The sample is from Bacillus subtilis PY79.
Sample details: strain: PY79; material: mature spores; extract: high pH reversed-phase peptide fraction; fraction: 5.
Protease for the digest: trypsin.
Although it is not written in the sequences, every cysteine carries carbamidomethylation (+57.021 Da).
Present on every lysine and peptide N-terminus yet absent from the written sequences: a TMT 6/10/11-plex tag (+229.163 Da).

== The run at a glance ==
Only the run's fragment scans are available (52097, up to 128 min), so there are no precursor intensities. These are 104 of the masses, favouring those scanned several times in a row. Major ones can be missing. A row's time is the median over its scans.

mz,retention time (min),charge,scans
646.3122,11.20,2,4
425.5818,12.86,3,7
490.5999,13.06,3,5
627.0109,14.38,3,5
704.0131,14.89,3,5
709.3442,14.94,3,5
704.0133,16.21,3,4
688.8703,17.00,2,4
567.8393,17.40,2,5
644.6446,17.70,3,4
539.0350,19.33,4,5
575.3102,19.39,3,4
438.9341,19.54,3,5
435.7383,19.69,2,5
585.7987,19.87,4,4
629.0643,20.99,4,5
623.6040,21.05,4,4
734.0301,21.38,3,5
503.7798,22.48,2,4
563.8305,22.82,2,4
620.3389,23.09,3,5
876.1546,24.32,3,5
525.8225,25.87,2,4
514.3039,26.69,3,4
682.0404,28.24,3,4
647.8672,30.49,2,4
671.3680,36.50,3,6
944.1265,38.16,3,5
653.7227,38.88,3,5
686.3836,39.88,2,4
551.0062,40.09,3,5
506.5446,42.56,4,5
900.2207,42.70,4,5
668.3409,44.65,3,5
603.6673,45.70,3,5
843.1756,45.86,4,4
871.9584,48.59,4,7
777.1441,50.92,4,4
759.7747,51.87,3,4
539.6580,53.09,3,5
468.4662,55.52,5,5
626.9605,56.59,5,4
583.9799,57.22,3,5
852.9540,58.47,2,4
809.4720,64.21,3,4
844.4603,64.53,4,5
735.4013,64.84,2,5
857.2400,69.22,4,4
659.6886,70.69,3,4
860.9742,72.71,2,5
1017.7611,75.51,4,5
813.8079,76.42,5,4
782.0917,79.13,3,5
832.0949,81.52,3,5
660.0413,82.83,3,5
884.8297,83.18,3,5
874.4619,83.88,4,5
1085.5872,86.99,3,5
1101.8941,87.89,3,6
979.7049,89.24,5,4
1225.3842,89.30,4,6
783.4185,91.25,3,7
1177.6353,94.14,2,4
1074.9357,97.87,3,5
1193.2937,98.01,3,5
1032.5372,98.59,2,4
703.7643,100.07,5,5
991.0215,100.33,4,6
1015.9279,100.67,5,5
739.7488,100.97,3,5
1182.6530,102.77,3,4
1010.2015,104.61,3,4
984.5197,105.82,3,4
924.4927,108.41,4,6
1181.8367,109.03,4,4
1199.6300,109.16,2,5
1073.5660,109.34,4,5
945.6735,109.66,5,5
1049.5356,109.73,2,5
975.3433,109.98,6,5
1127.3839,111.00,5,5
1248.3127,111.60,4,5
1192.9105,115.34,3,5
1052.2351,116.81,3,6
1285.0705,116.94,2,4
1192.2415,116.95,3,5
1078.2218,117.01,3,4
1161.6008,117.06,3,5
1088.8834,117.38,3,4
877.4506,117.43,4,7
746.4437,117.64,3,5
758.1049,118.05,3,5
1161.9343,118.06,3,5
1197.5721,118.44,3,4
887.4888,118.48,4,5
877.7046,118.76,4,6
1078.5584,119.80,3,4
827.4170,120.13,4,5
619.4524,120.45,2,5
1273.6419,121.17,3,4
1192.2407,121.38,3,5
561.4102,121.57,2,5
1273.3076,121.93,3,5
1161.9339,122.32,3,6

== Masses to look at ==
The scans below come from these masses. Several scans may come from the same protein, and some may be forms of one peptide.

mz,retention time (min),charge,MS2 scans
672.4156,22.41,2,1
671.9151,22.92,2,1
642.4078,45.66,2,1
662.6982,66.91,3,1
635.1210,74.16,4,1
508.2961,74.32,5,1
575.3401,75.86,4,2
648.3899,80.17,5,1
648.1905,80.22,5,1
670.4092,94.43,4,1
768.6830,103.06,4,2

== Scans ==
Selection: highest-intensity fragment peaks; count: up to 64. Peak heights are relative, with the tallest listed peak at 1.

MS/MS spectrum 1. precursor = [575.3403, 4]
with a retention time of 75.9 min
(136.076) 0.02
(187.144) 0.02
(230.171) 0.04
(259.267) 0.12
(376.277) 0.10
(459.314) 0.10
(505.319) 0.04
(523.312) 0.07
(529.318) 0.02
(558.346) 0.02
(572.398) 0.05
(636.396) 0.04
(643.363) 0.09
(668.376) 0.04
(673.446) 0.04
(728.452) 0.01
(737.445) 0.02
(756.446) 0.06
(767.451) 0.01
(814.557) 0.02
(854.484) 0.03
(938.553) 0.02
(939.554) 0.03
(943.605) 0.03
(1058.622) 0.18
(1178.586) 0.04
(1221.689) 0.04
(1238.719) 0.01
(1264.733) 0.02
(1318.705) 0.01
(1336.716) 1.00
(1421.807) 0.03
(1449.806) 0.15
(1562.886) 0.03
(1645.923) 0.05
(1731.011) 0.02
Proposed peptide: NKLENYDILTLM(ox)K - 0.99
Source protein: a variant or close relative of Adenine phosphoribosyltransferase (apt, O34443)
Assignments:
(136.076) 0.02 = immonium Y
(187.144) 0.02 = ?
(230.171) 0.04 = cleaved tag
(259.267) 0.12 = ?
(376.277) 0.10 = y1
(459.314) 0.10 = y2-CH4SO
(505.319) 0.04 = ?
(523.312) 0.07 = y2
(529.318) 0.02 = ?
(558.346) 0.02 = ?
(572.398) 0.05 = y3-CH4SO
(636.396) 0.04 = y3
(643.363) 0.09 = ?
(668.376) 0.04 = b7++
(673.446) 0.04 = y4-CH4SO
(728.452) 0.01 = ?
(737.445) 0.02 = y4
(756.446) 0.06 = ?
(767.451) 0.01 = ?
(814.557) 0.02 = b3
(854.484) 0.03 = ?
(938.553) 0.02 = ?
(939.554) 0.03 = ?
(943.605) 0.03 = b4
(1058.622) 0.18 = ?
(1178.586) 0.04 = ?
(1221.689) 0.04 = ?
(1238.719) 0.01 = ?
(1264.733) 0.02 = ?
(1318.705) 0.01 = b7-NH3
(1336.716) 1.00 = ?
(1421.807) 0.03 = ?
(1449.806) 0.15 = ?
(1562.886) 0.03 = ?
(1645.923) 0.05 = b10-NH3
(1731.011) 0.02 = ?

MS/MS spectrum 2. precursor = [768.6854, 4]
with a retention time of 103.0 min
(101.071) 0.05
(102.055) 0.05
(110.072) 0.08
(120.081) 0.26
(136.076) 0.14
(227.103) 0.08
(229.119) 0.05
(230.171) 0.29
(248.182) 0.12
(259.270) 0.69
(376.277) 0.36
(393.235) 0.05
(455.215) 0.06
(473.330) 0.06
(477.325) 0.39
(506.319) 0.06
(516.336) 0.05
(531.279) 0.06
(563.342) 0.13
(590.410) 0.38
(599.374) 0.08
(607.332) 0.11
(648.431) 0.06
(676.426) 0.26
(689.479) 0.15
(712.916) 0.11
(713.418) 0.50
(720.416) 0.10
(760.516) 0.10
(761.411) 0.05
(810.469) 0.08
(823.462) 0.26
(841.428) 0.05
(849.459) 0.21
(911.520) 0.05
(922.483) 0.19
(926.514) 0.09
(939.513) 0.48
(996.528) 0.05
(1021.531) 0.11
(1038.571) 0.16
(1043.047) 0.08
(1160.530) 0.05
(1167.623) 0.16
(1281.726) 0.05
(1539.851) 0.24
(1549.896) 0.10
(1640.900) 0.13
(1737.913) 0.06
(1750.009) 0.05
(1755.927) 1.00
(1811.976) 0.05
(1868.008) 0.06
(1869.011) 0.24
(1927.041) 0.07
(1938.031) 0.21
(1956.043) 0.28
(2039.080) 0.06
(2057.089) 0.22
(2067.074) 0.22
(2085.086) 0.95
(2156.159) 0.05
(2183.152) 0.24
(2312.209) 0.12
Proposed peptide: TFELEFAKDTDLSEVQAVLTK - 0.99
Source protein: Uncharacterized protein YozO (yozO, O31847)
Assignments:
(101.071) 0.05 = immonium Q
(102.055) 0.05 = immonium E
(110.072) 0.08 = ?
(120.081) 0.26 = immonium F
(136.076) 0.14 = ?
(227.103) 0.08 = ?
(229.119) 0.05 = internal DL
(230.171) 0.29 = cleaved tag
(248.182) 0.12 = ?
(259.270) 0.69 = ?
(376.277) 0.36 = y1
(393.235) 0.05 = ?
(455.215) 0.06 = ?
(473.330) 0.06 = ?
(477.325) 0.39 = y2
(506.319) 0.06 = ?
(516.336) 0.05 = ?
(531.279) 0.06 = ?
(563.342) 0.13 = ?
(590.410) 0.38 = y3
(599.374) 0.08 = ?
(607.332) 0.11 = b3
(648.431) 0.06 = ?
(676.426) 0.26 = ?
(689.479) 0.15 = y4
(712.916) 0.11 = b8++
(713.418) 0.50 = ?
(720.416) 0.10 = b4
(760.516) 0.10 = y5
(761.411) 0.05 = ?
(810.469) 0.08 = ?
(823.462) 0.26 = ?
(841.428) 0.05 = ?
(849.459) 0.21 = b5
(911.520) 0.05 = ?
(922.483) 0.19 = ?
(926.514) 0.09 = ?
(939.513) 0.48 = ?
(996.528) 0.05 = b6
(1021.531) 0.11 = ?
(1038.571) 0.16 = ?
(1043.047) 0.08 = b14++
(1160.530) 0.05 = ?
(1167.623) 0.16 = ?
(1281.726) 0.05 = ?
(1539.851) 0.24 = b9
(1549.896) 0.10 = ?
(1640.900) 0.13 = b10
(1737.913) 0.06 = b11-H2O
(1750.009) 0.05 = ?
(1755.927) 1.00 = b11
(1811.976) 0.05 = ?
(1868.008) 0.06 = ?
(1869.011) 0.24 = b12
(1927.041) 0.07 = ?
(1938.031) 0.21 = b13-H2O
(1956.043) 0.28 = b13
(2039.080) 0.06 = ?
(2057.089) 0.22 = a14
(2067.074) 0.22 = b14-H2O
(2085.086) 0.95 = b14
(2156.159) 0.05 = ?
(2183.152) 0.24 = ?
(2312.209) 0.12 = b16

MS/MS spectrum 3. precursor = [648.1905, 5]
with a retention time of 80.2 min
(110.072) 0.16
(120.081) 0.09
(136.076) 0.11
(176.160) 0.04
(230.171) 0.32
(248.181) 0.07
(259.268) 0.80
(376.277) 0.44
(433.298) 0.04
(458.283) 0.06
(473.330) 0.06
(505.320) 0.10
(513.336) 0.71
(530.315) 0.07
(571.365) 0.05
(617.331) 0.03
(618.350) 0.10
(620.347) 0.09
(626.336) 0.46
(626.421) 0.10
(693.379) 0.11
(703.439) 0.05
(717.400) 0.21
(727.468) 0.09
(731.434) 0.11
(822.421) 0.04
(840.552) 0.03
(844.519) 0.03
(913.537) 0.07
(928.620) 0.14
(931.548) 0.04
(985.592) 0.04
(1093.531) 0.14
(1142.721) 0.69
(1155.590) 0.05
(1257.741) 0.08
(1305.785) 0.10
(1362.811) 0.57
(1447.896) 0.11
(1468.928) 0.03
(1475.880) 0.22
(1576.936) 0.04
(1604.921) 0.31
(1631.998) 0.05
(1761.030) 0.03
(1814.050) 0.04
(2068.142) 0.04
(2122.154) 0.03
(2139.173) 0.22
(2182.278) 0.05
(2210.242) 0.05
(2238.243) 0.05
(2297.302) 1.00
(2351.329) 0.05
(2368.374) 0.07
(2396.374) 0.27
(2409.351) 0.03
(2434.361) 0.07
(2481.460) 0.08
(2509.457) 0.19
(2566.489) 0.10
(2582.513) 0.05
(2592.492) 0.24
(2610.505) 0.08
Proposed peptide: EVIKVDYGLEYGKDVLTIHK selected as M+1 - 0.99
Source protein: Adenine phosphoribosyltransferase (apt, O34443)
Assignments:
(110.072) 0.16 = immonium H
(120.081) 0.09 = ?
(136.076) 0.11 = immonium Y
(176.160) 0.04 = ?
(230.171) 0.32 = cleaved tag
(248.181) 0.07 = ?
(259.268) 0.80 = ?
(376.277) 0.44 = y1
(433.298) 0.04 = ?
(458.283) 0.06 = b2
(473.330) 0.06 = ?
(505.320) 0.10 = ?
(513.336) 0.71 = y2
(530.315) 0.07 = internal GKD
(571.365) 0.05 = b3
(617.331) 0.03 = ?
(618.350) 0.10 = ?
(620.347) 0.09 = ?
(626.336) 0.46 = ?
(626.421) 0.10 = y3
(693.379) 0.11 = internal YGKD
(703.439) 0.05 = ?
(717.400) 0.21 = ?
(727.468) 0.09 = y4
(731.434) 0.11 = ?
(822.421) 0.04 = ?
(840.552) 0.03 = y5
(844.519) 0.03 = ?
(913.537) 0.07 = ?
(928.620) 0.14 = b4
(931.548) 0.04 = ?
(985.592) 0.04 = ?
(1093.531) 0.14 = ?
(1142.721) 0.69 = b6
(1155.590) 0.05 = ?
(1257.741) 0.08 = ?
(1305.785) 0.10 = b7
(1362.811) 0.57 = b8
(1447.896) 0.11 = a9
(1468.928) 0.03 = y9
(1475.880) 0.22 = b9
(1576.936) 0.04 = a10
(1604.921) 0.31 = b10
(1631.998) 0.05 = y10
(1761.030) 0.03 = y11
(1814.050) 0.04 = ?
(2068.142) 0.04 = ?
(2122.154) 0.03 = ?
(2139.173) 0.22 = ?
(2182.278) 0.05 = b13
(2210.242) 0.05 = ?
(2238.243) 0.05 = ?
(2297.302) 1.00 = b14
(2351.329) 0.05 = ?
(2368.374) 0.07 = a15
(2396.374) 0.27 = b15
(2409.351) 0.03 = ?
(2434.361) 0.07 = ?
(2481.460) 0.08 = a16
(2509.457) 0.19 = b16
(2566.489) 0.10 = ?
(2582.513) 0.05 = a17
(2592.492) 0.24 = b17-H2O
(2610.505) 0.08 = b17

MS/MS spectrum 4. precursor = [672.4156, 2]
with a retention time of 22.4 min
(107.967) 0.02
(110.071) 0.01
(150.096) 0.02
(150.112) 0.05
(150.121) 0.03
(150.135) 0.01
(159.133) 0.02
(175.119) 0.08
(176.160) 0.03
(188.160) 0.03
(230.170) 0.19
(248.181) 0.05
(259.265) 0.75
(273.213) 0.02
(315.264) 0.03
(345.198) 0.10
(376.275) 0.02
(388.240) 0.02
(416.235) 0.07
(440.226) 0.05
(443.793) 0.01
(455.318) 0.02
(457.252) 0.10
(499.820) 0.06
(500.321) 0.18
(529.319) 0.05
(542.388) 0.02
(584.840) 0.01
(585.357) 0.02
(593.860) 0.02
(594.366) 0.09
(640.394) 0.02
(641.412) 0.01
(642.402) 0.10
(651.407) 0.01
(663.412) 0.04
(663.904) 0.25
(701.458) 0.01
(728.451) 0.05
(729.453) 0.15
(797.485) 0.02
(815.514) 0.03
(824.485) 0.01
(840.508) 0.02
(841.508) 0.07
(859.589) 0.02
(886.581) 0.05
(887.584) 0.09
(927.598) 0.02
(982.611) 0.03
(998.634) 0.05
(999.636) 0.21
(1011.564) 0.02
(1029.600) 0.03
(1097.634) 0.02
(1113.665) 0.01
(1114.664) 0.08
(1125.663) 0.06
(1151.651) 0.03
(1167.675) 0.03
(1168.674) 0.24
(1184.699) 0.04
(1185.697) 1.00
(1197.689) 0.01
Proposed peptide: DAIKPGQR selected as M+1 - 0.45; or none of these - 0.55
Source protein: Adenine phosphoribosyltransferase (apt, O34443), if the peptide is right
Assignments:
(107.967) 0.02 = ?
(110.071) 0.01 = ?
(150.096) 0.02 = ?
(150.112) 0.05 = ?
(150.121) 0.03 = ?
(150.135) 0.01 = ?
(159.133) 0.02 = ?
(175.119) 0.08 = y1
(176.160) 0.03 = ?
(188.160) 0.03 = ?
(230.170) 0.19 = cleaved tag
(248.181) 0.05 = ?
(259.265) 0.75 = ?
(273.213) 0.02 = ?
(315.264) 0.03 = ?
(345.198) 0.10 = b1
(376.275) 0.02 = ?
(388.240) 0.02 = a2
(416.235) 0.07 = b2
(440.226) 0.05 = y4-NH3
(443.793) 0.01 = b4++
(455.318) 0.02 = ?
(457.252) 0.10 = y4
(499.820) 0.06 = y7++
(500.321) 0.18 = y7++ M+1
(529.319) 0.05 = b3
(542.388) 0.02 = ?
(584.840) 0.01 = ?
(585.357) 0.02 = ?
(593.860) 0.02 = ?
(594.366) 0.09 = ?
(640.394) 0.02 = ?
(641.412) 0.01 = ?
(642.402) 0.10 = ?
(651.407) 0.01 = ?
(663.412) 0.04 = ?
(663.904) 0.25 = ?
(701.458) 0.01 = ?
(728.451) 0.05 = ?
(729.453) 0.15 = ?
(797.485) 0.02 = y5-NH3
(815.514) 0.03 = ?
(824.485) 0.01 = ?
(840.508) 0.02 = ?
(841.508) 0.07 = ?
(859.589) 0.02 = ?
(886.581) 0.05 = b4
(887.584) 0.09 = b4 M+1
(927.598) 0.02 = y6
(982.611) 0.03 = ?
(998.634) 0.05 = y7
(999.636) 0.21 = y7 M+1
(1011.564) 0.02 = ?
(1029.600) 0.03 = ?
(1097.634) 0.02 = ?
(1113.665) 0.01 = ?
(1114.664) 0.08 = ?
(1125.663) 0.06 = ?
(1151.651) 0.03 = ?
(1167.675) 0.03 = ?
(1168.674) 0.24 = ?
(1184.699) 0.04 = ?
(1185.697) 1.00 = ?
(1197.689) 0.01 = ?

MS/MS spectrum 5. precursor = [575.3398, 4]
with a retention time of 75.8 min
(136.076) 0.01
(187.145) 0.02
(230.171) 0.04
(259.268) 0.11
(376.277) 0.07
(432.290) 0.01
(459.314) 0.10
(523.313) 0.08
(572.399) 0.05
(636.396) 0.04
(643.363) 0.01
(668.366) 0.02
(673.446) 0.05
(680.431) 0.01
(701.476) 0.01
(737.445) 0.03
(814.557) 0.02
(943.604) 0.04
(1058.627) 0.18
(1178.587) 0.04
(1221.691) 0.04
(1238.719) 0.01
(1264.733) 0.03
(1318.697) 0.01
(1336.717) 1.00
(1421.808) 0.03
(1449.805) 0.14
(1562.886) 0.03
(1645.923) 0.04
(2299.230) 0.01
Same precursor as scan 1 and at about the same time. Recurring here: that scan's b3, b4, b7++, y1, y2, y3 and y4.
Proposed peptide: NKLENYDILTLM(ox)K - 0.99
Source protein: a variant or close relative of Adenine phosphoribosyltransferase (apt, O34443)
Assignments:
(136.076) 0.01 = immonium Y
(187.145) 0.02 = ?
(230.171) 0.04 = cleaved tag
(259.268) 0.11 = ?
(376.277) 0.07 = y1
(432.290) 0.01 = ?
(459.314) 0.10 = y2-CH4SO
(523.313) 0.08 = y2
(572.399) 0.05 = y3-CH4SO
(636.396) 0.04 = y3
(643.363) 0.01 = ?
(668.366) 0.02 = b7++
(673.446) 0.05 = y4-CH4SO
(680.431) 0.01 = ?
(701.476) 0.01 = b2
(737.445) 0.03 = y4
(814.557) 0.02 = b3
(943.604) 0.04 = b4
(1058.627) 0.18 = ?
(1178.587) 0.04 = ?
(1221.691) 0.04 = ?
(1238.719) 0.01 = ?
(1264.733) 0.03 = ?
(1318.697) 0.01 = b7-NH3
(1336.717) 1.00 = ?
(1421.808) 0.03 = ?
(1449.805) 0.14 = ?
(1562.886) 0.03 = ?
(1645.923) 0.04 = b10-NH3
(2299.230) 0.01 = ?

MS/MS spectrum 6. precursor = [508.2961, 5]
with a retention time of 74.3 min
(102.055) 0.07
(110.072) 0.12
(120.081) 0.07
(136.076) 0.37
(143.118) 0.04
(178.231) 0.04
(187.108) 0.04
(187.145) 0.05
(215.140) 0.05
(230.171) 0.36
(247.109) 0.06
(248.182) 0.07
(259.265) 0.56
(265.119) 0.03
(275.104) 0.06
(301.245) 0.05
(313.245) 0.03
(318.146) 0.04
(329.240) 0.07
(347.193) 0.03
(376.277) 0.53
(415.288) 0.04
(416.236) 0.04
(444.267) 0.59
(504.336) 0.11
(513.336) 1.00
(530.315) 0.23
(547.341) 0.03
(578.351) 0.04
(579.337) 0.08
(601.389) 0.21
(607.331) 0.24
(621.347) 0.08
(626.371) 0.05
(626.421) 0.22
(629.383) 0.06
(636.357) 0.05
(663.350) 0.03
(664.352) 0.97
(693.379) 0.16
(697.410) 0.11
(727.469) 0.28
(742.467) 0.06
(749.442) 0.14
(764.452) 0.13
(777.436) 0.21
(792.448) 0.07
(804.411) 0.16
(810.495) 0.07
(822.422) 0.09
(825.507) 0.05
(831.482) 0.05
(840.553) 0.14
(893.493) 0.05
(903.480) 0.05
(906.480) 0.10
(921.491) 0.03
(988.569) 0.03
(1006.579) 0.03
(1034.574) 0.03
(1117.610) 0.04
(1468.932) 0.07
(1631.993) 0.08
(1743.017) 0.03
Proposed peptide: VDYGLEYGKDVLTIHK - 0.99
Source protein: Adenine phosphoribosyltransferase (apt, O34443)
Assignments:
(102.055) 0.07 = immonium E
(110.072) 0.12 = immonium H
(120.081) 0.07 = ?
(136.076) 0.37 = immonium Y
(143.118) 0.04 = ?
(178.231) 0.04 = ?
(187.108) 0.04 = ?
(187.145) 0.05 = internal LT-CO
(215.140) 0.05 = internal LT
(230.171) 0.36 = cleaved tag
(247.109) 0.06 = ?
(248.182) 0.07 = ?
(259.265) 0.56 = ?
(265.119) 0.03 = ?
(275.104) 0.06 = ?
(301.245) 0.05 = a1
(313.245) 0.03 = ?
(318.146) 0.04 = ?
(329.240) 0.07 = b1
(347.193) 0.03 = ?
(376.277) 0.53 = y1
(415.288) 0.04 = internal GK
(416.236) 0.04 = ?
(444.267) 0.59 = b2
(504.336) 0.11 = ?
(513.336) 1.00 = y2
(530.315) 0.23 = internal GKD
(547.341) 0.03 = ?
(578.351) 0.04 = internal YGK
(579.337) 0.08 = a3
(601.389) 0.21 = ?
(607.331) 0.24 = b3
(621.347) 0.08 = ?
(626.371) 0.05 = ?
(626.421) 0.22 = y3
(629.383) 0.06 = internal GKDV
(636.357) 0.05 = a4
(663.350) 0.03 = ?
(664.352) 0.97 = b4
(693.379) 0.16 = internal YGKD
(697.410) 0.11 = ?
(727.469) 0.28 = y4
(742.467) 0.06 = ?
(749.442) 0.14 = a5
(764.452) 0.13 = ?
(777.436) 0.21 = b5
(792.448) 0.07 = ?
(804.411) 0.16 = ?
(810.495) 0.07 = ?
(822.422) 0.09 = ?
(825.507) 0.05 = ?
(831.482) 0.05 = ?
(840.553) 0.14 = y5
(893.493) 0.05 = ?
(903.480) 0.05 = ?
(906.480) 0.10 = b6
(921.491) 0.03 = ?
(988.569) 0.03 = ?
(1006.579) 0.03 = ?
(1034.574) 0.03 = ?
(1117.610) 0.04 = ?
(1468.932) 0.07 = y9
(1631.993) 0.08 = y10
(1743.017) 0.03 = y11-H2O

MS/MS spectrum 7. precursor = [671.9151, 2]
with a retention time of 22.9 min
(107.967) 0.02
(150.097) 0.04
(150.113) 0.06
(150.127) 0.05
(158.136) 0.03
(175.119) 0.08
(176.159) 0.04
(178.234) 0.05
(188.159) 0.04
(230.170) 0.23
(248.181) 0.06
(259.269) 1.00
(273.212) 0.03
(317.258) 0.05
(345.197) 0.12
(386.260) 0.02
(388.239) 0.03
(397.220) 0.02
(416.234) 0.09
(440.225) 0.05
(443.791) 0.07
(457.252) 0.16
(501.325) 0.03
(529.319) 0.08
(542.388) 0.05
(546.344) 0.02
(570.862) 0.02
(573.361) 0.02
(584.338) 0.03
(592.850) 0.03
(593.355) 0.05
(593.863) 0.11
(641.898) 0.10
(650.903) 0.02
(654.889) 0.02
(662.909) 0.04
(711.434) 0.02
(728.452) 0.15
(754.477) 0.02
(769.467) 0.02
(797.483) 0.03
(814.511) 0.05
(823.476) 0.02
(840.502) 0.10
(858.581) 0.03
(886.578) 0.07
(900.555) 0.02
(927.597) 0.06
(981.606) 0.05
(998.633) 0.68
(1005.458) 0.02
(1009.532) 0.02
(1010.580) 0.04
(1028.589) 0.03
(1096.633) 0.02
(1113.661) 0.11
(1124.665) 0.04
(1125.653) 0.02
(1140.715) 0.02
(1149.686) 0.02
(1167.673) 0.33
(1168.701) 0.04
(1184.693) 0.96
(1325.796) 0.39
Proposed peptide: DAIKPGQR - 0.98
Source protein: Adenine phosphoribosyltransferase (apt, O34443)
Assignments:
(107.967) 0.02 = ?
(150.097) 0.04 = ?
(150.113) 0.06 = ?
(150.127) 0.05 = ?
(158.136) 0.03 = ?
(175.119) 0.08 = y1
(176.159) 0.04 = ?
(178.234) 0.05 = ?
(188.159) 0.04 = ?
(230.170) 0.23 = cleaved tag
(248.181) 0.06 = ?
(259.269) 1.00 = ?
(273.212) 0.03 = ?
(317.258) 0.05 = ?
(345.197) 0.12 = b1
(386.260) 0.02 = ?
(388.239) 0.03 = a2
(397.220) 0.02 = ?
(416.234) 0.09 = b2
(440.225) 0.05 = y4-NH3
(443.791) 0.07 = b4++
(457.252) 0.16 = y4
(501.325) 0.03 = a3
(529.319) 0.08 = b3
(542.388) 0.05 = internal AIK
(546.344) 0.02 = ?
(570.862) 0.02 = ?
(573.361) 0.02 = ?
(584.338) 0.03 = ?
(592.850) 0.03 = ?
(593.355) 0.05 = ?
(593.863) 0.11 = ?
(641.898) 0.10 = ?
(650.903) 0.02 = ?
(654.889) 0.02 = ?
(662.909) 0.04 = prec-H2O++
(711.434) 0.02 = ?
(728.452) 0.15 = ?
(754.477) 0.02 = ?
(769.467) 0.02 = ?
(797.483) 0.03 = y5-NH3
(814.511) 0.05 = y5
(823.476) 0.02 = ?
(840.502) 0.10 = ?
(858.581) 0.03 = a4
(886.578) 0.07 = b4
(900.555) 0.02 = ?
(927.597) 0.06 = y6
(981.606) 0.05 = y7-NH3
(998.633) 0.68 = y7
(1005.458) 0.02 = ?
(1009.532) 0.02 = ?
(1010.580) 0.04 = ?
(1028.589) 0.03 = ?
(1096.633) 0.02 = ?
(1113.661) 0.11 = ?
(1124.665) 0.04 = ?
(1125.653) 0.02 = ?
(1140.715) 0.02 = a7
(1149.686) 0.02 = ?
(1167.673) 0.33 = ?
(1168.701) 0.04 = b7
(1184.693) 0.96 = ?
(1325.796) 0.39 = ?

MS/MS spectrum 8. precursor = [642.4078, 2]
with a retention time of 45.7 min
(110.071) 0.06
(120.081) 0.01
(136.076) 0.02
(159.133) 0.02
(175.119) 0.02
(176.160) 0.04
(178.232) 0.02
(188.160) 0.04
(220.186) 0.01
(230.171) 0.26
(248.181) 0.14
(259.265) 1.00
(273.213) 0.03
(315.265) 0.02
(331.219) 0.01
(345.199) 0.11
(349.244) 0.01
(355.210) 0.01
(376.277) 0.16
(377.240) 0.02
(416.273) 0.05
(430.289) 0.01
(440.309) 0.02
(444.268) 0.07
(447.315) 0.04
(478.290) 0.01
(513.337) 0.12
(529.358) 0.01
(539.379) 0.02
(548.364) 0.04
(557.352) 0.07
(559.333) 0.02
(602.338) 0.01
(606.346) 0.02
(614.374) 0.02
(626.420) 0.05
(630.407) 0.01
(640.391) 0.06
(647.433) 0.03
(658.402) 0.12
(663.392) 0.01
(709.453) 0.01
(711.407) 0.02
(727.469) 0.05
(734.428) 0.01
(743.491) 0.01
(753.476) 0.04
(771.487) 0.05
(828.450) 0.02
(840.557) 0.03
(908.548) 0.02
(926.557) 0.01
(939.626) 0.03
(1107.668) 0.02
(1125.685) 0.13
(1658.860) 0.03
Relative to scan 6, the neutral mass is about 1253.64 Da lighter. Shared peaks include scan 6's y1, y2, y3, y4 and y5.
Proposed peptide: DVLTIHK - 0.99
Source protein: Adenine phosphoribosyltransferase (apt, O34443)
Assignments:
(110.071) 0.06 = immonium H
(120.081) 0.01 = ?
(136.076) 0.02 = ?
(159.133) 0.02 = ?
(175.119) 0.02 = ?
(176.160) 0.04 = ?
(178.232) 0.02 = ?
(188.160) 0.04 = ?
(220.186) 0.01 = ?
(230.171) 0.26 = cleaved tag
(248.181) 0.14 = ?
(259.265) 1.00 = ?
(273.213) 0.03 = ?
(315.265) 0.02 = ?
(331.219) 0.01 = ?
(345.199) 0.11 = b1
(349.244) 0.01 = ?
(355.210) 0.01 = ?
(376.277) 0.16 = y1
(377.240) 0.02 = ?
(416.273) 0.05 = a2
(430.289) 0.01 = ?
(440.309) 0.02 = ?
(444.268) 0.07 = b2
(447.315) 0.04 = ?
(478.290) 0.01 = ?
(513.337) 0.12 = y2
(529.358) 0.01 = a3
(539.379) 0.02 = ?
(548.364) 0.04 = ?
(557.352) 0.07 = b3
(559.333) 0.02 = ?
(602.338) 0.01 = ?
(606.346) 0.02 = ?
(614.374) 0.02 = ?
(626.420) 0.05 = y3
(630.407) 0.01 = a4
(640.391) 0.06 = b4-H2O
(647.433) 0.03 = ?
(658.402) 0.12 = b4
(663.392) 0.01 = ?
(709.453) 0.01 = y4-H2O
(711.407) 0.02 = ?
(727.469) 0.05 = y4
(734.428) 0.01 = ?
(743.491) 0.01 = a5
(753.476) 0.04 = b5-H2O
(771.487) 0.05 = b5
(828.450) 0.02 = ?
(840.557) 0.03 = y5
(908.548) 0.02 = b6
(926.557) 0.01 = ?
(939.626) 0.03 = y6
(1107.668) 0.02 = ?
(1125.685) 0.13 = ?
(1658.860) 0.03 = ?

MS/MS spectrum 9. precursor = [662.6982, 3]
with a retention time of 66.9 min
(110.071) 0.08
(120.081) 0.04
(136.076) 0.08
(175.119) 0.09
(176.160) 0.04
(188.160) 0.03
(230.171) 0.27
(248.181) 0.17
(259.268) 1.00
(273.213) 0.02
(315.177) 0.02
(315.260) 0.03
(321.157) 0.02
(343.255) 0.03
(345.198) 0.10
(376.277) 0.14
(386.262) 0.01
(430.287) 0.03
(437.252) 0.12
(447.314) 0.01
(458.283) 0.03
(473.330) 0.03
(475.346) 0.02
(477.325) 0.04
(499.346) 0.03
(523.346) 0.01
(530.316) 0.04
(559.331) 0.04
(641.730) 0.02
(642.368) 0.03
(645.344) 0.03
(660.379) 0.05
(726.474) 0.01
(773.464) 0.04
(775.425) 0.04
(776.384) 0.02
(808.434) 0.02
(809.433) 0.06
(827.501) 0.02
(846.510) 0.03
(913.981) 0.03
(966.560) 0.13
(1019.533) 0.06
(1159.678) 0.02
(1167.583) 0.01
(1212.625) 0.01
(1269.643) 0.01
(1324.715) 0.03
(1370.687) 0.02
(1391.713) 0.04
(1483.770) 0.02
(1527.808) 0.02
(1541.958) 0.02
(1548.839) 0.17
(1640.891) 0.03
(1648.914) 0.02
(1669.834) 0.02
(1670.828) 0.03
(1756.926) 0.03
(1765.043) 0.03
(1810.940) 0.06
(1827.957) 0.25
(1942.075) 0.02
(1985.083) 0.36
Proposed peptide: DITTLMDKGDVYR selected as M+1 - 0.99
Source protein: Adenine phosphoribosyltransferase (apt, O34443)
Assignments:
(110.071) 0.08 = ?
(120.081) 0.04 = ?
(136.076) 0.08 = immonium Y
(175.119) 0.09 = y1
(176.160) 0.04 = ?
(188.160) 0.03 = ?
(230.171) 0.27 = cleaved tag
(248.181) 0.17 = ?
(259.268) 1.00 = ?
(273.213) 0.02 = ?
(315.177) 0.02 = ?
(315.260) 0.03 = ?
(321.157) 0.02 = y2-NH3
(343.255) 0.03 = ?
(345.198) 0.10 = b1
(376.277) 0.14 = ?
(386.262) 0.01 = ?
(430.287) 0.03 = a2
(437.252) 0.12 = y3
(447.314) 0.01 = ?
(458.283) 0.03 = b2
(473.330) 0.03 = ?
(475.346) 0.02 = ?
(477.325) 0.04 = ?
(499.346) 0.03 = ?
(523.346) 0.01 = ?
(530.316) 0.04 = internal DKG
(559.331) 0.04 = b3
(641.730) 0.02 = ?
(642.368) 0.03 = b4-H2O
(645.344) 0.03 = internal DKGD
(660.379) 0.05 = b4
(726.474) 0.01 = ?
(773.464) 0.04 = b5
(775.425) 0.04 = ?
(776.384) 0.02 = ?
(808.434) 0.02 = ?
(809.433) 0.06 = ?
(827.501) 0.02 = ?
(846.510) 0.03 = ?
(913.981) 0.03 = ?
(966.560) 0.13 = y6
(1019.533) 0.06 = b7
(1159.678) 0.02 = ?
(1167.583) 0.01 = ?
(1212.625) 0.01 = y8
(1269.643) 0.01 = ?
(1324.715) 0.03 = ?
(1370.687) 0.02 = ?
(1391.713) 0.04 = ?
(1483.770) 0.02 = ?
(1527.808) 0.02 = y11
(1541.958) 0.02 = ?
(1548.839) 0.17 = b10
(1640.891) 0.03 = y12
(1648.914) 0.02 = ?
(1669.834) 0.02 = ?
(1670.828) 0.03 = ?
(1756.926) 0.03 = ?
(1765.043) 0.03 = ?
(1810.940) 0.06 = ?
(1827.957) 0.25 = ?
(1942.075) 0.02 = ?
(1985.083) 0.36 = prec

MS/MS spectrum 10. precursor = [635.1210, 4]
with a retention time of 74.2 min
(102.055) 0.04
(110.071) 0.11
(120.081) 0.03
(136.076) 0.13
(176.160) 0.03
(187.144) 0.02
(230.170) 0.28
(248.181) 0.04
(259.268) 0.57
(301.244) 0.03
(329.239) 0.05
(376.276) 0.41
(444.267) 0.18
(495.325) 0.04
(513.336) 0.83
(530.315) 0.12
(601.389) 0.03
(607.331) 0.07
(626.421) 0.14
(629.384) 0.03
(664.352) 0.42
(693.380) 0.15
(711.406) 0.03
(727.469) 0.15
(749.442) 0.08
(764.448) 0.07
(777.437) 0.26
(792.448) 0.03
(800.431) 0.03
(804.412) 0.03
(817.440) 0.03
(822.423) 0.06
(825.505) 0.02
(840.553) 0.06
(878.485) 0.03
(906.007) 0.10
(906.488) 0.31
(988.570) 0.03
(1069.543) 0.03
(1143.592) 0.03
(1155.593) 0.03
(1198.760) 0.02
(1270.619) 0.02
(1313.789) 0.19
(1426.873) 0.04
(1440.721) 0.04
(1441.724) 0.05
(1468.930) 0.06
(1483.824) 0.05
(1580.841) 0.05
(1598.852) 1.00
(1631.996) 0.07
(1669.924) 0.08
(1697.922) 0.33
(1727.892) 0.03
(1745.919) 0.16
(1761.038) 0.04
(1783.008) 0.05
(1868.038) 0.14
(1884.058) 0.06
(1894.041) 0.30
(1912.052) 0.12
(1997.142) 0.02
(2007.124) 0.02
The same neutral mass as scan 6, at another charge and at about the same time. The peaks in common include scan 6's b6, y1, y2, y3, y4, y5, y9 and y10.
Proposed peptide: VDYGLEYGKDVLTIHK - 0.99
Source protein: Adenine phosphoribosyltransferase (apt, O34443)
Assignments:
(102.055) 0.04 = immonium E
(110.071) 0.11 = immonium H
(120.081) 0.03 = ?
(136.076) 0.13 = immonium Y
(176.160) 0.03 = ?
(187.144) 0.02 = ?
(230.170) 0.28 = cleaved tag
(248.181) 0.04 = ?
(259.268) 0.57 = ?
(301.244) 0.03 = a1
(329.239) 0.05 = b1
(376.276) 0.41 = y1
(444.267) 0.18 = b2
(495.325) 0.04 = y2-H2O
(513.336) 0.83 = y2
(530.315) 0.12 = internal GKD
(601.389) 0.03 = ?
(607.331) 0.07 = b3
(626.421) 0.14 = y3
(629.384) 0.03 = internal GKDV
(664.352) 0.42 = b4
(693.380) 0.15 = internal YGKD
(711.406) 0.03 = ?
(727.469) 0.15 = y4
(749.442) 0.08 = a5
(764.448) 0.07 = ?
(777.437) 0.26 = b5
(792.448) 0.03 = ?
(800.431) 0.03 = ?
(804.412) 0.03 = ?
(817.440) 0.03 = ?
(822.423) 0.06 = ?
(825.505) 0.02 = ?
(840.553) 0.06 = y5
(878.485) 0.03 = a6
(906.007) 0.10 = b12++
(906.488) 0.31 = b6
(988.570) 0.03 = ?
(1069.543) 0.03 = b7
(1143.592) 0.03 = ?
(1155.593) 0.03 = ?
(1198.760) 0.02 = ?
(1270.619) 0.02 = ?
(1313.789) 0.19 = ?
(1426.873) 0.04 = ?
(1440.721) 0.04 = ?
(1441.724) 0.05 = ?
(1468.930) 0.06 = y9
(1483.824) 0.05 = b9
(1580.841) 0.05 = b10-H2O
(1598.852) 1.00 = b10
(1631.996) 0.07 = y10
(1669.924) 0.08 = a11
(1697.922) 0.33 = b11
(1727.892) 0.03 = ?
(1745.919) 0.16 = ?
(1761.038) 0.04 = y11
(1783.008) 0.05 = ?
(1868.038) 0.14 = ?
(1884.058) 0.06 = a13
(1894.041) 0.30 = b13-H2O
(1912.052) 0.12 = b13
(1997.142) 0.02 = ?
(2007.124) 0.02 = b14-H2O

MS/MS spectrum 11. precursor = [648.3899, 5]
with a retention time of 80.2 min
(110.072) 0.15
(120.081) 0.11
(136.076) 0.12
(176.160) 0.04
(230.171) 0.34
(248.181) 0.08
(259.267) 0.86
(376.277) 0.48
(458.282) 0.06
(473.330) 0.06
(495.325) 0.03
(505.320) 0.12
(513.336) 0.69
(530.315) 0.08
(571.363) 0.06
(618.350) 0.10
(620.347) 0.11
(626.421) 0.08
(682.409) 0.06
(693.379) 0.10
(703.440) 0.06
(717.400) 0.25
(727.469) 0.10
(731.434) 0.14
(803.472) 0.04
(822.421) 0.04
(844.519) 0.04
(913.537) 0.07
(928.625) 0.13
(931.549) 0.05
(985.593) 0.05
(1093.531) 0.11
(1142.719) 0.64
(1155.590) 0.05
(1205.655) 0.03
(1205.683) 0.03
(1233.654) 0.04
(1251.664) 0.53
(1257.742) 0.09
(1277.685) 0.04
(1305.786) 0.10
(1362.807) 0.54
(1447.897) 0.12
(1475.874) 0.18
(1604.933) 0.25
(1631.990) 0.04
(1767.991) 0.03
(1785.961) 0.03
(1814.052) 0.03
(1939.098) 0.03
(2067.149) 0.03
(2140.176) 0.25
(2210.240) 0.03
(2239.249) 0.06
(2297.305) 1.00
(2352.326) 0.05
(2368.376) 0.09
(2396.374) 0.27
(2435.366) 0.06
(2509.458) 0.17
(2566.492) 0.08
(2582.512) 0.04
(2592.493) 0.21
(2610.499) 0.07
Proposed peptide: EVIKVDYGLEYGKDVLTIHK selected as M+2 - 0.99
Source protein: Adenine phosphoribosyltransferase (apt, O34443)
Assignments:
(110.072) 0.15 = immonium H
(120.081) 0.11 = ?
(136.076) 0.12 = immonium Y
(176.160) 0.04 = ?
(230.171) 0.34 = cleaved tag
(248.181) 0.08 = ?
(259.267) 0.86 = ?
(376.277) 0.48 = y1
(458.282) 0.06 = b2
(473.330) 0.06 = ?
(495.325) 0.03 = y2-H2O
(505.320) 0.12 = ?
(513.336) 0.69 = y2
(530.315) 0.08 = internal GKD
(571.363) 0.06 = b3
(618.350) 0.10 = ?
(620.347) 0.11 = ?
(626.421) 0.08 = y3
(682.409) 0.06 = ?
(693.379) 0.10 = internal YGKD
(703.440) 0.06 = ?
(717.400) 0.25 = ?
(727.469) 0.10 = y4
(731.434) 0.14 = ?
(803.472) 0.04 = ?
(822.421) 0.04 = ?
(844.519) 0.04 = ?
(913.537) 0.07 = ?
(928.625) 0.13 = b4
(931.549) 0.05 = ?
(985.593) 0.05 = ?
(1093.531) 0.11 = ?
(1142.719) 0.64 = b6
(1155.590) 0.05 = ?
(1205.655) 0.03 = ?
(1205.683) 0.03 = ?
(1233.654) 0.04 = ?
(1251.664) 0.53 = ?
(1257.742) 0.09 = ?
(1277.685) 0.04 = ?
(1305.786) 0.10 = b7
(1362.807) 0.54 = b8
(1447.897) 0.12 = ?
(1475.874) 0.18 = ?
(1604.933) 0.25 = b10
(1631.990) 0.04 = y10
(1767.991) 0.03 = b11
(1785.961) 0.03 = ?
(1814.052) 0.03 = ?
(1939.098) 0.03 = ?
(2067.149) 0.03 = ?
(2140.176) 0.25 = ?
(2210.240) 0.03 = ?
(2239.249) 0.06 = ?
(2297.305) 1.00 = b14
(2352.326) 0.05 = ?
(2368.376) 0.09 = a15
(2396.374) 0.27 = b15
(2435.366) 0.06 = ?
(2509.458) 0.17 = b16
(2566.492) 0.08 = ?
(2582.512) 0.04 = a17
(2592.493) 0.21 = b17-H2O
(2610.499) 0.07 = b17

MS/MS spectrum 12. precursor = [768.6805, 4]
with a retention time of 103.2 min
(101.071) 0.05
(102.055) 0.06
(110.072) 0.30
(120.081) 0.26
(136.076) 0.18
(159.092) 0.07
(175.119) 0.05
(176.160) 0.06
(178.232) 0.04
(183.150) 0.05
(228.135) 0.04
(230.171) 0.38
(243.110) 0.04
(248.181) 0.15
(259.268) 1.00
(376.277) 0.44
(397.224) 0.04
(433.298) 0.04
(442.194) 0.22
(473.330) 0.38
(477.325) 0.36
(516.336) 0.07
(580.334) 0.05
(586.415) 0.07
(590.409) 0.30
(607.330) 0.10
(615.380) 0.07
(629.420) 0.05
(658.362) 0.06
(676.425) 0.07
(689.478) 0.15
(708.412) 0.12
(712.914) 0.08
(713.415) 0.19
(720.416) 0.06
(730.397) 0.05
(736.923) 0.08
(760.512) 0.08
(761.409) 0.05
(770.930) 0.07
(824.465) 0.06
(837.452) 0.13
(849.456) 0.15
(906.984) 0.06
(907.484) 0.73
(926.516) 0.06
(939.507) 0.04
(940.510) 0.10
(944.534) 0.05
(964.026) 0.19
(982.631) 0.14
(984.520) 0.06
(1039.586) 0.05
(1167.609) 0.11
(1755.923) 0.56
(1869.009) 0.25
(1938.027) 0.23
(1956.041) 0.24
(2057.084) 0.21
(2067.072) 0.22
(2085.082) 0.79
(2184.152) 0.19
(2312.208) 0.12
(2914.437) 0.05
The same precursor as scan 2 and at about the same time. Shared peaks include scan 2's b13, b14, b16, y1, y2, y3, y4 and y5.
Proposed peptide: TFELEFAKDTDLSEVQAVLTK - 0.99
Source protein: Uncharacterized protein YozO (yozO, O31847)
Assignments:
(101.071) 0.05 = immonium Q
(102.055) 0.06 = immonium E
(110.072) 0.30 = ?
(120.081) 0.26 = immonium F
(136.076) 0.18 = ?
(159.092) 0.07 = ?
(175.119) 0.05 = ?
(176.160) 0.06 = ?
(178.232) 0.04 = ?
(183.150) 0.05 = ?
(228.135) 0.04 = internal VQ
(230.171) 0.38 = cleaved tag
(243.110) 0.04 = ?
(248.181) 0.15 = ?
(259.268) 1.00 = ?
(376.277) 0.44 = y1
(397.224) 0.04 = ?
(433.298) 0.04 = ?
(442.194) 0.22 = ?
(473.330) 0.38 = ?
(477.325) 0.36 = y2
(516.336) 0.07 = ?
(580.334) 0.05 = ?
(586.415) 0.07 = ?
(590.409) 0.30 = y3
(607.330) 0.10 = b3
(615.380) 0.07 = ?
(629.420) 0.05 = ?
(658.362) 0.06 = ?
(676.425) 0.07 = ?
(689.478) 0.15 = y4
(708.412) 0.12 = ?
(712.914) 0.08 = b8++
(713.415) 0.19 = ?
(720.416) 0.06 = b4
(730.397) 0.05 = ?
(736.923) 0.08 = ?
(760.512) 0.08 = y5
(761.409) 0.05 = ?
(770.930) 0.07 = ?
(824.465) 0.06 = ?
(837.452) 0.13 = ?
(849.456) 0.15 = b5
(906.984) 0.06 = ?
(907.484) 0.73 = ?
(926.516) 0.06 = ?
(939.507) 0.04 = ?
(940.510) 0.10 = ?
(944.534) 0.05 = ?
(964.026) 0.19 = ?
(982.631) 0.14 = ?
(984.520) 0.06 = ?
(1039.586) 0.05 = ?
(1167.609) 0.11 = ?
(1755.923) 0.56 = b11
(1869.009) 0.25 = b12
(1938.027) 0.23 = b13-H2O
(1956.041) 0.24 = b13
(2057.084) 0.21 = a14
(2067.072) 0.22 = b14-H2O
(2085.082) 0.79 = b14
(2184.152) 0.19 = b15
(2312.208) 0.12 = b16
(2914.437) 0.05 = ?

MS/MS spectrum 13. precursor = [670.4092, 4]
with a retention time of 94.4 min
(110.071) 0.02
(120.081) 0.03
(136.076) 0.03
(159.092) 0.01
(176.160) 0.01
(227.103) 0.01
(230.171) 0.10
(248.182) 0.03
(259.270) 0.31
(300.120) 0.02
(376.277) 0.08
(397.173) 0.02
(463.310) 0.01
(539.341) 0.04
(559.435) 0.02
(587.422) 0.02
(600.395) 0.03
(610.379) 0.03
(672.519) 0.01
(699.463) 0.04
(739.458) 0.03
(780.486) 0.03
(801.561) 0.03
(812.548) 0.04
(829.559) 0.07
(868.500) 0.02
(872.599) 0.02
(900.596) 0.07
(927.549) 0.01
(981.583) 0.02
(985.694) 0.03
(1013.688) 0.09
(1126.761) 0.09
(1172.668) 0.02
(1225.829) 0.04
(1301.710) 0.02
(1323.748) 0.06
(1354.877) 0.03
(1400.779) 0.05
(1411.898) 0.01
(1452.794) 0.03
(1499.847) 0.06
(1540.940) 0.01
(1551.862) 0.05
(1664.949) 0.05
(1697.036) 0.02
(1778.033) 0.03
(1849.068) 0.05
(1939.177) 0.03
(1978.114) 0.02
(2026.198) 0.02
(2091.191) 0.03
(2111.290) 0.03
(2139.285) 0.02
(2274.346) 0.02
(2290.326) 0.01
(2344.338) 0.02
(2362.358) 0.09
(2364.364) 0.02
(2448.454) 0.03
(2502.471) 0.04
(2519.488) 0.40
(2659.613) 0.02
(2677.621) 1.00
Proposed peptide: KLEALLVEGERIESIYK selected as M+1 - 0.99
Source protein: Uncharacterized protein YozO (yozO, O31847)
Assignments:
(110.071) 0.02 = ?
(120.081) 0.03 = ?
(136.076) 0.03 = immonium Y
(159.092) 0.01 = ?
(176.160) 0.01 = ?
(227.103) 0.01 = ?
(230.171) 0.10 = cleaved tag
(248.182) 0.03 = ?
(259.270) 0.31 = ?
(300.120) 0.02 = ?
(376.277) 0.08 = y1
(397.173) 0.02 = ?
(463.310) 0.01 = ?
(539.341) 0.04 = y2
(559.435) 0.02 = a1
(587.422) 0.02 = ?
(600.395) 0.03 = ?
(610.379) 0.03 = ?
(672.519) 0.01 = a2
(699.463) 0.04 = ?
(739.458) 0.03 = y4
(780.486) 0.03 = ?
(801.561) 0.03 = a3
(812.548) 0.04 = ?
(829.559) 0.07 = b3
(868.500) 0.02 = y5
(872.599) 0.02 = a4
(900.596) 0.07 = b4
(927.549) 0.01 = ?
(981.583) 0.02 = y6
(985.694) 0.03 = ?
(1013.688) 0.09 = b5
(1126.761) 0.09 = b6
(1172.668) 0.02 = ?
(1225.829) 0.04 = b7
(1301.710) 0.02 = ?
(1323.748) 0.06 = y9
(1354.877) 0.03 = b8
(1400.779) 0.05 = ?
(1411.898) 0.01 = b9
(1452.794) 0.03 = y10
(1499.847) 0.06 = ?
(1540.940) 0.01 = b10
(1551.862) 0.05 = y11
(1664.949) 0.05 = y12
(1697.036) 0.02 = b11
(1778.033) 0.03 = y13
(1849.068) 0.05 = y14
(1939.177) 0.03 = b13
(1978.114) 0.02 = y15
(2026.198) 0.02 = b14
(2091.191) 0.03 = y16
(2111.290) 0.03 = a15
(2139.285) 0.02 = b15
(2274.346) 0.02 = ?
(2290.326) 0.01 = ?
(2344.338) 0.02 = ?
(2362.358) 0.09 = ?
(2364.364) 0.02 = ?
(2448.454) 0.03 = ?
(2502.471) 0.04 = ?
(2519.488) 0.40 = ?
(2659.613) 0.02 = ?
(2677.621) 1.00 = prec

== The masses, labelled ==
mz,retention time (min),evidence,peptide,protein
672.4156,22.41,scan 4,DAIKPGQR selected as M+1 (only a guess),"apt, if the peptide is right"
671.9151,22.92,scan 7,DAIKPGQR,apt
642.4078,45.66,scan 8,DVLTIHK,apt
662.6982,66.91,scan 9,DITTLMDKGDVYR selected as M+1,apt
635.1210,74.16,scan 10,VDYGLEYGKDVLTIHK,apt
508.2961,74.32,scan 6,VDYGLEYGKDVLTIHK,apt
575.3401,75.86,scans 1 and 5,NKLENYDILTLM(ox)K,a variant or close relative of apt
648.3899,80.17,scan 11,EVIKVDYGLEYGKDVLTIHK selected as M+2,apt
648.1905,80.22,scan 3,EVIKVDYGLEYGKDVLTIHK selected as M+1,apt
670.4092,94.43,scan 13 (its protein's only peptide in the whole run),KLEALLVEGERIESIYK selected as M+1,yozO (rests on one peptide)
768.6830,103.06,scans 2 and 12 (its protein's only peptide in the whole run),TFELEFAKDTDLSEVQAVLTK,yozO (rests on one peptide)

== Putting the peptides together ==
- Scans 1, 3, 5, 6, 7, 8, 9, 10 and 11: 6 peptides of Adenine phosphoribosyltransferase (apt, O34443) or of its close relatives. Scan 4 may belong here too.
- Scans 2, 12 and 13: 2 peptides of Uncharacterized protein YozO (yozO, O31847). These scans cover residues 14-30 and 90-110 of its 114 residues.